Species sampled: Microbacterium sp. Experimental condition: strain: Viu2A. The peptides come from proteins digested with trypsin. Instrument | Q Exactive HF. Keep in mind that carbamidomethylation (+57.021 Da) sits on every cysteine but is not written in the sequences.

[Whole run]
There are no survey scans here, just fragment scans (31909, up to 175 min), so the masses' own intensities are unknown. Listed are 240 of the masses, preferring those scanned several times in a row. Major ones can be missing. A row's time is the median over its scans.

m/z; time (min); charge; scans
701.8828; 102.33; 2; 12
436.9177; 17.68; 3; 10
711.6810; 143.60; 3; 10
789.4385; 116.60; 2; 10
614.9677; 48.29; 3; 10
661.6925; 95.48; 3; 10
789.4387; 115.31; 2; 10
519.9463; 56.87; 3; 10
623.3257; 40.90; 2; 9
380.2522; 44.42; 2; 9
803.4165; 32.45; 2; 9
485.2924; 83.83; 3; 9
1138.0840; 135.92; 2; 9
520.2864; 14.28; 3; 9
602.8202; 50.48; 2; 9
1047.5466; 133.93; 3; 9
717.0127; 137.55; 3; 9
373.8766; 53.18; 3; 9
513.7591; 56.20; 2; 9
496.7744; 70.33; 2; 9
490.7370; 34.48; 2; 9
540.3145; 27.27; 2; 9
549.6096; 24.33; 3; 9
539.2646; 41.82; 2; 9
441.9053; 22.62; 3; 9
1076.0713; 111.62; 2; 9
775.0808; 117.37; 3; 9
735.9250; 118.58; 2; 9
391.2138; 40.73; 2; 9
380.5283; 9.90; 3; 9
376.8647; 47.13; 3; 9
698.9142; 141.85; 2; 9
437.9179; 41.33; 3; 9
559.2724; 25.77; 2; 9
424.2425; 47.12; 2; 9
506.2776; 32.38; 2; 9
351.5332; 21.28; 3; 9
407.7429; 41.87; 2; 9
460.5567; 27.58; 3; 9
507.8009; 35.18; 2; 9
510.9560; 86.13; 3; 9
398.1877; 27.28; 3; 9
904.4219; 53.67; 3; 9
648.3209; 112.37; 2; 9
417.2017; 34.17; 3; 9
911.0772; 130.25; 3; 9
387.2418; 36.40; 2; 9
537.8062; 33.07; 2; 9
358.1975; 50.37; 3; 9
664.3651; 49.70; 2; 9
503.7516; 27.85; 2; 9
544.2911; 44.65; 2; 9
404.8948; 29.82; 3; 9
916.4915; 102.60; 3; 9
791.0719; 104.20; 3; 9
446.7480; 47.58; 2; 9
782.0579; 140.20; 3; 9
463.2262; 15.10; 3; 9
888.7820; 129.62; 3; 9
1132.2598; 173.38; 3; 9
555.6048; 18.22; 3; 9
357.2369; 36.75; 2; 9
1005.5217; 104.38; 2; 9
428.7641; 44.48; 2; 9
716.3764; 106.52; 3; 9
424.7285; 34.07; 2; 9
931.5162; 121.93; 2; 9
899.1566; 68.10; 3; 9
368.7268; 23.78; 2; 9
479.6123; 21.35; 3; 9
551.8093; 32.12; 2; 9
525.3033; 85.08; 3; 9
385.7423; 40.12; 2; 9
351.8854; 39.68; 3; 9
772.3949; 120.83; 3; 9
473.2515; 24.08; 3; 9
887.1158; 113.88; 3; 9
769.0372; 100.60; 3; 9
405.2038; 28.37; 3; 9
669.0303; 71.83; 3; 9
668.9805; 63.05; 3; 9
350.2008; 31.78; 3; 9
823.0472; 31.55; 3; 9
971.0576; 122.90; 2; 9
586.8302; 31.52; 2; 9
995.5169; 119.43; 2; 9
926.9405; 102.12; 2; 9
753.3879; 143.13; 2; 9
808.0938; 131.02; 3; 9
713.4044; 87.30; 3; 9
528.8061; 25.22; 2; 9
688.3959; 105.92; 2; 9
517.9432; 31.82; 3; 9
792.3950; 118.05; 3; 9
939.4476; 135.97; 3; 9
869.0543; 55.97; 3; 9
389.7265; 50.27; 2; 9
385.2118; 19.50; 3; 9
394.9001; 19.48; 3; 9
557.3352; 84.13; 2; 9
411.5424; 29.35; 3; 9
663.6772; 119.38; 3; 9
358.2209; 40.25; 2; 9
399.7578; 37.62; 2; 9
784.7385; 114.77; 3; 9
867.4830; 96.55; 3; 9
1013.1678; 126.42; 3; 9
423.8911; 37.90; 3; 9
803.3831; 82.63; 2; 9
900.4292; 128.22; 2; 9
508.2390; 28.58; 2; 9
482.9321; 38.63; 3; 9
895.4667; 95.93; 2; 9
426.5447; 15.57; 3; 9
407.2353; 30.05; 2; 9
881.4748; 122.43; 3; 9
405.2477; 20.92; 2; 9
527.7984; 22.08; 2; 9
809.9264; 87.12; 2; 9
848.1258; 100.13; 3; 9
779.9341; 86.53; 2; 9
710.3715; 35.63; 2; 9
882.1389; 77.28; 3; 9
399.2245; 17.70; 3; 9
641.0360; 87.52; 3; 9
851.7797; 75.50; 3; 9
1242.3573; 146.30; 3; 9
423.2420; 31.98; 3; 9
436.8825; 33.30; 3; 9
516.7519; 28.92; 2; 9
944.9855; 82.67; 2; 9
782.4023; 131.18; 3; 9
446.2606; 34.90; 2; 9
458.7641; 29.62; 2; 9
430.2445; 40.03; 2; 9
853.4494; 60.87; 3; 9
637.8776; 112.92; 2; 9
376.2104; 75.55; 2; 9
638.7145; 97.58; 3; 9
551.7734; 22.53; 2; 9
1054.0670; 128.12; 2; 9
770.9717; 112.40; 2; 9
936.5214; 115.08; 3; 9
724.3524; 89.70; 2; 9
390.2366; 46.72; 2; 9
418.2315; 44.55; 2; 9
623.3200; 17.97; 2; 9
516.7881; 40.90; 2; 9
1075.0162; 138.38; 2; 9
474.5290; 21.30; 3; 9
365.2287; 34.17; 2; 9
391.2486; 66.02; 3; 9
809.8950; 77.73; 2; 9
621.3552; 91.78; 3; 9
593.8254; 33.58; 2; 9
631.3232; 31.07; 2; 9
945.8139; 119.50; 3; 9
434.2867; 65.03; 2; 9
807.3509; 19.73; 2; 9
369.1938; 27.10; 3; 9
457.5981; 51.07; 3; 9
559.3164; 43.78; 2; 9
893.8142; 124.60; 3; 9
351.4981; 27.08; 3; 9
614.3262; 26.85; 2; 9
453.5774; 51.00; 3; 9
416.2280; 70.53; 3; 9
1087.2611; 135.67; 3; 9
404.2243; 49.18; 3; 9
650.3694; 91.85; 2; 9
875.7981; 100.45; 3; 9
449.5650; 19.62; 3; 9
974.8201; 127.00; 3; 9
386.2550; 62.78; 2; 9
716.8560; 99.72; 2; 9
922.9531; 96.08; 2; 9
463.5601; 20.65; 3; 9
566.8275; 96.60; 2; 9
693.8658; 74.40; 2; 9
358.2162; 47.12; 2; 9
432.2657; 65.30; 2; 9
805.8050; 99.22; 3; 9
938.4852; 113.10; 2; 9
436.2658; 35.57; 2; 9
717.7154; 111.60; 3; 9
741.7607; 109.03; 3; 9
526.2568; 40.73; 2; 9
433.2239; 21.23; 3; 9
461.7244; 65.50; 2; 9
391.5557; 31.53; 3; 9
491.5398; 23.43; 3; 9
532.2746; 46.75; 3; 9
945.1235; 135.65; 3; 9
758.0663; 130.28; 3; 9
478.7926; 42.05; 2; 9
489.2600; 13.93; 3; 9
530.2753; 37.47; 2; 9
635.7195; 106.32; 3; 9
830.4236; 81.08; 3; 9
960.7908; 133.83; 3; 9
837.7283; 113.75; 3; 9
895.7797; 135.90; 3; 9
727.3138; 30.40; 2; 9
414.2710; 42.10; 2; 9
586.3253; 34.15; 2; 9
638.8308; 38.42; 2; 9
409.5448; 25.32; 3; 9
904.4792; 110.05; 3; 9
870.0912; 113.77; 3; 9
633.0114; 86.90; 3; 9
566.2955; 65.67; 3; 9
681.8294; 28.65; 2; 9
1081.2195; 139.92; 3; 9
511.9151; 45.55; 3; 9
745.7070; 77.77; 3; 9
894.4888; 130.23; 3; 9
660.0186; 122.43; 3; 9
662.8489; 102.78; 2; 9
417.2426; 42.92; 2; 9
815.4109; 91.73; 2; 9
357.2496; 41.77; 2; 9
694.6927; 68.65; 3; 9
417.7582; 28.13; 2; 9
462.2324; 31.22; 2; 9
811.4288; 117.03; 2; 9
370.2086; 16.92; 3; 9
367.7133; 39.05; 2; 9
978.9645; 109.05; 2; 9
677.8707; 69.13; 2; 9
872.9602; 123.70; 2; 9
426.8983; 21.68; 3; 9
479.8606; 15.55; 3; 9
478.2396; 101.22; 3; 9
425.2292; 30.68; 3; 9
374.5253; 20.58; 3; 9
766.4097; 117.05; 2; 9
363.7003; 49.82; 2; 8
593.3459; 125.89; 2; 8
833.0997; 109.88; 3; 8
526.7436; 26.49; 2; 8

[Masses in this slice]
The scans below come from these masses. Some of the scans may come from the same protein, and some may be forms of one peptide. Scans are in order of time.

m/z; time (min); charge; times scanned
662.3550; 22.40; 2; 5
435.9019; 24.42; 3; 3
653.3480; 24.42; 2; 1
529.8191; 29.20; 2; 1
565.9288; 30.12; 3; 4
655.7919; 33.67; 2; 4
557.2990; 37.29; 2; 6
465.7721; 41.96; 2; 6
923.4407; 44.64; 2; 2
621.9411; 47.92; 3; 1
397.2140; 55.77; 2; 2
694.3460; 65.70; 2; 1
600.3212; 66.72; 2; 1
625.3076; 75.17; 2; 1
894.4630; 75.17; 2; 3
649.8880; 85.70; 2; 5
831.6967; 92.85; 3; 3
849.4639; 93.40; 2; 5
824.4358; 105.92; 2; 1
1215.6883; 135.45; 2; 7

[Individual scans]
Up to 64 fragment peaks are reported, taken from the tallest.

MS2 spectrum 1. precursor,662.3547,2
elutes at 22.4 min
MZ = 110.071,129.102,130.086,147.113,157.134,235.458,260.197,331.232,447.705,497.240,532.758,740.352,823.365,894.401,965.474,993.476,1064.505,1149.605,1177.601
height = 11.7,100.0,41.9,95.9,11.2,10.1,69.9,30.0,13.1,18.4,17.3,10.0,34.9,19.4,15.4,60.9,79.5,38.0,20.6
Likeliest peptide: AIHDRDDAVALK
How sure: very likely, 90%
Fragment assignments: immonium H 110.071 | y1-H2O 129.102 | y1-NH3 130.086 | y1 147.113 | a2 157.134 | y2 260.197 | y3 331.232 | b8^2+ 447.705 | b9^2+ 497.240 | b10^2+ 532.758 | b7 823.365 | b8 894.401 | a9 965.474 | b9 993.476 | b10 1064.505 | b11 1177.601

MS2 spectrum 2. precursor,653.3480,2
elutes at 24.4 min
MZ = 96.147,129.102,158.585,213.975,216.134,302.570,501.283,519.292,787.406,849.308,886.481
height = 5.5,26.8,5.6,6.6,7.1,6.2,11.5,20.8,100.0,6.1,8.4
Likeliest peptide: FGSKVPGSGTNVR
How sure: toss-up, 60%
Fragment assignments: int SK 216.134 | b5-H2O 501.283 | b5 519.292 | y8 787.406 | y9 886.481

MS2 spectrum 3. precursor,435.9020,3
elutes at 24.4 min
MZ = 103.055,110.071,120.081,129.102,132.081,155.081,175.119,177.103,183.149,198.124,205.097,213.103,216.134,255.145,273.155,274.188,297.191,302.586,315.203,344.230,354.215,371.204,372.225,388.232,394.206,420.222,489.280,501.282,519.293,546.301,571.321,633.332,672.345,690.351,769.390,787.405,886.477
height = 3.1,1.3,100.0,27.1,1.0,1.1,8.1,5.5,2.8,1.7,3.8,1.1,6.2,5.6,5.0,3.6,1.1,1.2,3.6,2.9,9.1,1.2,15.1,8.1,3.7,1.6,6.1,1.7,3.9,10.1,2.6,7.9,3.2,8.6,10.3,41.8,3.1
Likeliest peptide: FGSKVPGSGTNVR
How sure: near certain, 99%
Fragment assignments: immonium F 120.081 | int PG 155.081 | y1 175.119 | a2 177.103 | int SK-H2O 198.124 | b2 205.097 | int SK 216.134 | int GSK-H2O 255.145 | int GSK 273.155 | y2 274.188 | int SKV-H2O 297.191 | int SKV 315.203 | y3-NH3 371.204 | int GSKV 372.225 | y3 388.232 | y8^2+ 394.206 | b4 420.222 | y4 489.280 | b5-H2O 501.282 | b5 519.293 | y5 546.301 | y6 633.332 | y7-H2O 672.345 | y7 690.351 | y8-H2O 769.390 | y8 787.405 | y9 886.477

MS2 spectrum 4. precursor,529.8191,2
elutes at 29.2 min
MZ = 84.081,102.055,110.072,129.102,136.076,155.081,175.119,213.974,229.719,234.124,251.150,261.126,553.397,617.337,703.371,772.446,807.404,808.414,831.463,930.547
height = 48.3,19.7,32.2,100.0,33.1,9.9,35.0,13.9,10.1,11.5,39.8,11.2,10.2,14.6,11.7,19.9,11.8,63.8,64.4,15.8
Likeliest peptide: KVTINLQSR
How sure: near certain, 99%
Fragment assignments: immonium K-NH3 84.081 | y1 175.119 | y5 617.337 | y7 831.463 | y8 930.547

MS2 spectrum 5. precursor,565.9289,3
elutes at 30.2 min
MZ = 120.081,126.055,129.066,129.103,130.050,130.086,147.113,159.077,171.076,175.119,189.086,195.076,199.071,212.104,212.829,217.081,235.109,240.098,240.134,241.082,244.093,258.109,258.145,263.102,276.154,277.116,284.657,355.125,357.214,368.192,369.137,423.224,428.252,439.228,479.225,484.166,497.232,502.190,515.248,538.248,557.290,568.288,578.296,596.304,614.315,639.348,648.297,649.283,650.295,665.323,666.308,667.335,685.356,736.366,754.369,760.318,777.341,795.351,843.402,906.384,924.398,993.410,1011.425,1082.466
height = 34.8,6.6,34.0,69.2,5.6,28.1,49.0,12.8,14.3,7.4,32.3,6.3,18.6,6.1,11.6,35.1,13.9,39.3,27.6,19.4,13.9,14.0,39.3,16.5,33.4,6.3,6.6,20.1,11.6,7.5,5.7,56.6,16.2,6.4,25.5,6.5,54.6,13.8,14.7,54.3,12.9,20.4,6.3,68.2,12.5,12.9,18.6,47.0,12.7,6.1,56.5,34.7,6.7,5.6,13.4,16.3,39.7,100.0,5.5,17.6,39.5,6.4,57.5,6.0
Likeliest peptide: EQKEVASEEQDFEK
How sure: near certain, 99%
Fragment assignments: immonium F 120.081 | y1-H2O 129.103 | y1-NH3 130.086 | y1 147.113 | int AS 159.077 | int SE-CO 189.086 | int SE-H2O 199.071 | int SE 217.081 | int DF-CO 235.109 | b2-H2O 240.098 | b2-NH3 241.082 | int QD 244.093 | b2 258.109 | y2-H2O 258.145 | int DF 263.102 | y2 276.154 | int FE 277.116 | int KEV 357.214 | b3-H2O 368.192 | y3 423.224 | int KEVA 428.252 | b4-H2O 497.232 | b4 515.248 | y4 538.248 | b5-H2O 596.304 | b5 614.315 | y5-H2O 648.297 | y5-NH3 649.283 | y5 666.308 | b6-H2O 667.335 | b6 685.356 | b7-H2O 754.369 | y6-H2O 777.341 | y6 795.351 | y7-H2O 906.384 | y7 924.398 | y8-H2O 993.410 | y8 1011.425 | y9 1082.466

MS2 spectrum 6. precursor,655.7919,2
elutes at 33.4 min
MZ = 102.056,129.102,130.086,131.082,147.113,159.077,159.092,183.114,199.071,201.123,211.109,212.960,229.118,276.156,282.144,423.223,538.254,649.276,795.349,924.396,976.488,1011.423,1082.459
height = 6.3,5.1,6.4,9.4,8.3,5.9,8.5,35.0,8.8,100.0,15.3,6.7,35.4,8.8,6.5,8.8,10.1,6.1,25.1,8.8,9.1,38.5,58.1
Against scan 5, the neutral mass is about 385.20 Da lighter. Shared peaks include scan 5's y1, y2, y3, y4, y6, y7, y8 and y9. Shifted by that mass: scan 5's b5 to 229.118 (b2 here).
Likeliest peptide: EVASEEQDFEK
How sure: near certain, 99%
Fragment assignments: a1 102.056 | y1-H2O 129.102 | y1-NH3 130.086 | int AS-CO 131.082 | y1 147.113 | int AS 159.077 | a2 201.123 | b2-H2O 211.109 | b2 229.118 | y2 276.156 | b3-H2O 282.144 | y3 423.223 | y4 538.254 | y5-NH3 649.276 | y6 795.349 | y7 924.396 | y8 1011.423 | y9 1082.459

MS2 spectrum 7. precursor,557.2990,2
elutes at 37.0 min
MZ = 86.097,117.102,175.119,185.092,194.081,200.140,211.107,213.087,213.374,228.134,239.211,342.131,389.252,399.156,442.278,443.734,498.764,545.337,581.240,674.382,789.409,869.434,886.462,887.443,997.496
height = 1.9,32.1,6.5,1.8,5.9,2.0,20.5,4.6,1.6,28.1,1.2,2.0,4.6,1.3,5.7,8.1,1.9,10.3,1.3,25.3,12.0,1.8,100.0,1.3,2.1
Likeliest peptide: VQPDEGVTIR
How sure: near certain, 99%
Fragment assignments: immonium L/I 86.097 | y1 175.119 | int PD-CO 185.092 | a2 200.140 | b2-NH3 211.107 | int PD 213.087 | b2 228.134 | int PDE 342.131 | y3 389.252 | y8^2+ 443.734 | y9-H2O^2+ 498.764 | y5 545.337 | y6 674.382 | y7 789.409 | y8-NH3 869.434 | y8 886.462 | y9-NH3 997.496

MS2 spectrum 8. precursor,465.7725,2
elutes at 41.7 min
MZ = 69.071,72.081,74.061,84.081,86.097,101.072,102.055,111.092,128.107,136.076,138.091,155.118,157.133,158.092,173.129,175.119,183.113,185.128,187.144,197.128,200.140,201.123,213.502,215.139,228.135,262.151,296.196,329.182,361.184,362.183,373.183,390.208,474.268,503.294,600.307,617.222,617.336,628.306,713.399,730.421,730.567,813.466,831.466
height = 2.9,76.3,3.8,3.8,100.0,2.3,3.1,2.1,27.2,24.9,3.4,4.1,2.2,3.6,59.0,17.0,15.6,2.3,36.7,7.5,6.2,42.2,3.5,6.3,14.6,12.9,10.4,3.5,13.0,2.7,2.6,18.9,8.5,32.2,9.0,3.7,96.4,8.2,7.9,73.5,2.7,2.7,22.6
Compared with scan 4, this peptide measures about 128.09 Da lighter. The peaks in common include scan 4's y1, y5 and y7.
Likeliest peptide: VTINLQSR
How sure: near certain, 99%
Fragment assignments: immonium V 72.081 | immonium T 74.061 | immonium L/I 86.097 | immonium Q 101.072 | y1-NH3 158.092 | a2 173.129 | y1 175.119 | b2-H2O 183.113 | int TI-CO 187.144 | int TI-H2O 197.128 | int IN-CO 200.140 | b2 201.123 | int TI 215.139 | int IN 228.135 | y2 262.151 | b3-H2O 296.196 | int TIN 329.182 | y3-NH3 373.183 | y3 390.208 | y4 503.294 | y5-NH3 600.307 | y5 617.336 | y6-NH3 713.399 | y6 730.421 | y7 831.466

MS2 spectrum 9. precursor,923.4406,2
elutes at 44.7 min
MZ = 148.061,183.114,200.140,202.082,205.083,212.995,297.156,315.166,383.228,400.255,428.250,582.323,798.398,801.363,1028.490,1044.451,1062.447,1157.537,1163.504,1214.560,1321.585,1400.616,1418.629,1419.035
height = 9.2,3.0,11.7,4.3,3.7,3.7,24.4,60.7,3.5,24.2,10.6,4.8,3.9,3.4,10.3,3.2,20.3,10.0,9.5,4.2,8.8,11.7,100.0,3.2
Likeliest peptide: LSNLPGTTPKTDTEEGGE
How sure: very likely, 90%
Fragment assignments: y1 148.061 | b2-H2O 183.114 | int SN 202.082 | y2 205.083 | b3-H2O 297.156 | b3 315.166 | a4 400.255 | b4 428.250 | b6 582.323 | y10-H2O 1044.451 | y10 1062.447 | y11 1163.504 | y13 1321.585 | y14-H2O 1400.616 | y14 1418.629

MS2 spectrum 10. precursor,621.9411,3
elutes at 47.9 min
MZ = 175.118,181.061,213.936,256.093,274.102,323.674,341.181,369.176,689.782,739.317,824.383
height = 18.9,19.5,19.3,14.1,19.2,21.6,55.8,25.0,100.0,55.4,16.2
Likeliest peptide: ESGLVGENSDDDERWR
How sure: very likely, 90%
Fragment assignments: y1 175.118 | b3-H2O 256.093 | b3 274.102 | y4^2+ 323.674 | b4-H2O 369.176 | y11^2+ 689.782 | y12^2+ 739.317

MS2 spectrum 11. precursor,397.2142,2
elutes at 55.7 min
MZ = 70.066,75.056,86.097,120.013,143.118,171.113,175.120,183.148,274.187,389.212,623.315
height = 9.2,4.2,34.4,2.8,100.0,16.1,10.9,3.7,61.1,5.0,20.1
Likeliest peptide: GISFDVR
How sure: near certain, 98%
Fragment assignments: immonium L/I 86.097 | a2 143.118 | b2 171.113 | y1 175.120 | y2 274.187 | y3 389.212 | y5 623.315

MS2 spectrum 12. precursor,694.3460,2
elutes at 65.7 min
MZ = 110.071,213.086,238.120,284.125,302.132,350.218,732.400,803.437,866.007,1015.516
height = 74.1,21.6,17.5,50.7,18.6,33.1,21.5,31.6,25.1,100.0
Likeliest peptide: ETAAPDAPAIEFR
How sure: very likely, 90%
Fragment assignments: b2-H2O 213.086 | b3-H2O 284.125 | b3 302.132 | y6 732.400 | y7 803.437 | y9 1015.516

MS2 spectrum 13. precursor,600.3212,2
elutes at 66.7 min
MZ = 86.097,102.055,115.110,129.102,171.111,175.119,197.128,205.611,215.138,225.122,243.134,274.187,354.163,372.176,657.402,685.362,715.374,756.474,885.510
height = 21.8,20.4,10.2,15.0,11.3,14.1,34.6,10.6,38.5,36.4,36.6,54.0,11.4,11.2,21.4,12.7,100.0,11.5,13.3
Likeliest peptide: ELELPTGADVR
How sure: very likely, 90%
Fragment assignments: immonium L/I 86.097 | a1 102.055 | y1 175.119 | a2 215.138 | b2-H2O 225.122 | b2 243.134 | y2 274.187 | b3-H2O 354.163 | b3 372.176 | y7 715.374

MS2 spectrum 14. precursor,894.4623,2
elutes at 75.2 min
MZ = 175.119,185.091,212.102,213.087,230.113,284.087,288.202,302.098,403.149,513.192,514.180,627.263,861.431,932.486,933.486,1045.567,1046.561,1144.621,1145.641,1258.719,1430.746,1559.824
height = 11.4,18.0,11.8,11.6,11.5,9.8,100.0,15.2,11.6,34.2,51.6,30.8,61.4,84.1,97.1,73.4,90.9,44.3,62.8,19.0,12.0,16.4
Likeliest peptide: QTEGDIVIAGTSVNDIR
How sure: very likely, 90%
Fragment assignments: y1 175.119 | b2-H2O 212.102 | b2-NH3 213.087 | b2 230.113 | int EGD-H2O 284.087 | y2 288.202 | int EGD 302.098 | int TEGD 403.149 | b5-H2O 513.192 | b5-NH3 514.180 | b6-NH3 627.263 | y8 861.431 | y9 932.486 | y9 iso1 933.486 | y10 1045.567 | y11 1144.621

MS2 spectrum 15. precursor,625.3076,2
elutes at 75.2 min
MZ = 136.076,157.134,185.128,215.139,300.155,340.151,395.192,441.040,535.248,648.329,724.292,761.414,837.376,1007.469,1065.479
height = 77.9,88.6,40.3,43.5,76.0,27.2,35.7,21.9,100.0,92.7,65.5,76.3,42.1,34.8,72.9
Likeliest peptide: AIDLIDESMSR
How sure: very likely, 90%
Fragment assignments: a2 157.134 | b2 185.128 | b3 300.155 | y6 724.292 | y7 837.376 | y9 1065.479

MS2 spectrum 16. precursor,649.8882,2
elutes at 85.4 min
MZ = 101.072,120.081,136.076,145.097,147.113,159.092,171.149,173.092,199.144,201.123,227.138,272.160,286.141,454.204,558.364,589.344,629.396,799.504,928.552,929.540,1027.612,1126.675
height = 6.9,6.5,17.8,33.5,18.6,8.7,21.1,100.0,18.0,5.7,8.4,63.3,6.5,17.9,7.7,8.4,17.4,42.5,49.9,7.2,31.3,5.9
Likeliest peptide: TAVVEGLAQAIVK
How sure: near certain, 99%
Fragment assignments: immonium Q 101.072 | a2 145.097 | y1 147.113 | int VV-CO 171.149 | b2 173.092 | int VV 199.144 | b3 272.160 | int VEG 286.141 | y5 558.364 | y6 629.396 | y8 799.504 | y9 928.552 | y10 1027.612 | y11 1126.675

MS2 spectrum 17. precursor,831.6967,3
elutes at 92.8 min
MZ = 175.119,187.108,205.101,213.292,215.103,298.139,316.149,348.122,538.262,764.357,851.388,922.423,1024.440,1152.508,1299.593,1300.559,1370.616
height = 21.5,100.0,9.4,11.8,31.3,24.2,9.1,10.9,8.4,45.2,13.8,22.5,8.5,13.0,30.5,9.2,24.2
Likeliest peptide: DVTMDFGYGHAFTEASPEAYER
How sure: very likely, 90%
Fragment assignments: y1 175.119 | a2 187.108 | b2 215.103 | b3-H2O 298.139 | b3 316.149 | int TMD 348.122 | y4 538.262 | y6 764.357 | y7 851.388 | y8 922.423 | y10 1152.508 | y11 1299.593 | y12 1370.616

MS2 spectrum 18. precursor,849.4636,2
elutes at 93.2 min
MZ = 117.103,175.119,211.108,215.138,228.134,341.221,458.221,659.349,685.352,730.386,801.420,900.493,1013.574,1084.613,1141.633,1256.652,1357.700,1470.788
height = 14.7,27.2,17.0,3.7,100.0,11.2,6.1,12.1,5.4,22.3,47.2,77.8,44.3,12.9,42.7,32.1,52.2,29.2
Likeliest peptide: VQITDGAIVAAANLADR
How sure: near certain, 99%
Fragment assignments: y1 175.119 | b2-NH3 211.108 | int IT 215.138 | b2 228.134 | b3 341.221 | y6 659.349 | b7 685.352 | y7 730.386 | y8 801.420 | y9 900.493 | y10 1013.574 | y11 1084.613 | y12 1141.633 | y13 1256.652 | y14 1357.700 | y15 1470.788

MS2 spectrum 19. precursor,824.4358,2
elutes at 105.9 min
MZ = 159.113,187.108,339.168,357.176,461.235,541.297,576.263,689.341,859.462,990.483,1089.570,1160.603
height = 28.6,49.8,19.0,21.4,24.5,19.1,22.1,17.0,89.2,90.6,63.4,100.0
Likeliest peptide: SVTSLAVMGLLDENAK
How sure: near certain, 99%
Fragment assignments: a2 159.113 | b2 187.108 | b4-H2O 357.176 | y4 461.235 | b6-H2O 541.297 | y5 576.263 | y6 689.341 | y8 859.462 | y9 990.483 | y10 1089.570 | y11 1160.603

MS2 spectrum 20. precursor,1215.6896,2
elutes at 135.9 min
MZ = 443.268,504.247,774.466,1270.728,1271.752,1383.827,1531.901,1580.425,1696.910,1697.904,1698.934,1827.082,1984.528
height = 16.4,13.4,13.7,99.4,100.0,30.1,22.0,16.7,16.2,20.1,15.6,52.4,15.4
Likeliest peptide: GALFDTPVVFLPQSAILGTGTVVK
How sure: toss-up, 60%
Fragment assignments: int PVVF 443.268 | b5 504.247 | y8 774.466 | y13 1270.728 | y14 1383.827

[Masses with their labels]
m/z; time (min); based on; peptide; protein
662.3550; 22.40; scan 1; AIHDRDDAVALK; rplI
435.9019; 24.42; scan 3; FGSKVPGSGTNVR; zwf
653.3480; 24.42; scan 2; FGSKVPGSGTNVR (uncertain); zwf, if the peptide is right
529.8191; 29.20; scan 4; KVTINLQSR; coxB
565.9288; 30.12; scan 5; EQKEVASEEQDFEK; ATP-dependent Clp protease ATP-binding protein (A0A4Y4BBA9)
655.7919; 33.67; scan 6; EVASEEQDFEK; ATP-dependent Clp protease ATP-binding protein (A0A4Y4BBA9)
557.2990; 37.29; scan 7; VQPDEGVTIR; zwf
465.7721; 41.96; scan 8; VTINLQSR; coxB
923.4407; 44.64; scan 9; LSNLPGTTPKTDTEEGGE; coxB
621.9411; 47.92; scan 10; ESGLVGENSDDDERWR; zwf
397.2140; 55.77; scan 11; GISFDVR; ABC transporter ATP-binding protein (A0AAD4A036)
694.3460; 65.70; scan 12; ETAAPDAPAIEFR; ABC transporter ATP-binding protein (A0AAJ5V975)
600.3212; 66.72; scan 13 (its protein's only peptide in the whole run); ELELPTGADVR; Dihydrofolate reductase family protein (A0AAJ5SHJ2) (rests on one peptide)
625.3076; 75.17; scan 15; AIDLIDESMSR; AAA domain-containing protein (A0AAD3ZYJ2)
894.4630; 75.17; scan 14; QTEGDIVIAGTSVNDIR; ABC transporter ATP-binding protein (A0AAD4A036)
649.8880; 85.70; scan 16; TAVVEGLAQAIVK; ATP-dependent Clp protease ATP-binding protein (A0A4Y4BBA9)
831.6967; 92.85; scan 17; DVTMDFGYGHAFTEASPEAYER; zwf
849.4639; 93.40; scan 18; VQITDGAIVAAANLADR; ATP-dependent Clp protease ATP-binding protein (A0A4Y4BBA9)
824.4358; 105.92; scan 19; SVTSLAVMGLLDENAK; ABC transporter ATP-binding protein (A0AAD4A036)
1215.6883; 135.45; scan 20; GALFDTPVVFLPQSAILGTGTVVK (uncertain); Dihydrolipoamide acetyltransferase component of pyruvate dehydrogenase complex (A0A4Y4BAF7), if the peptide is right

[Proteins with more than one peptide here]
- Scans 3, 7, 10 and 17: 4 peptides of Glucose-6-phosphate dehydrogenase (zwf, A0ACD4BAP3, Microbacterium maritypicum). These scans cover residues 156-171 and 405-449 of its 516 residues. Scan 2 may belong here too.
- Scans 4, 8 and 9: 3 peptides of Cytochrome c oxidase subunit II (coxB, A0ACD4B9L5, Microbacterium maritypicum). These scans cover residues 190-198 and 283-300 of its 300 residues.
- Scans 5, 6, 16 and 18: 4 peptides of ATP-dependent Clp protease ATP-binding protein (F6W70_02015, A0A4Y4BBA9, Microbacterium maritypicum). These scans cover residues 223-235, 372-388 and 433-446 of its 844 residues.
- Scans 11, 14 and 19: 3 peptides of ABC transporter ATP-binding protein (F6W70_09615, A0AAD4A036, Microbacterium maritypicum). These scans cover residues 48-63, 389-395 and 423-439 of its 642 residues.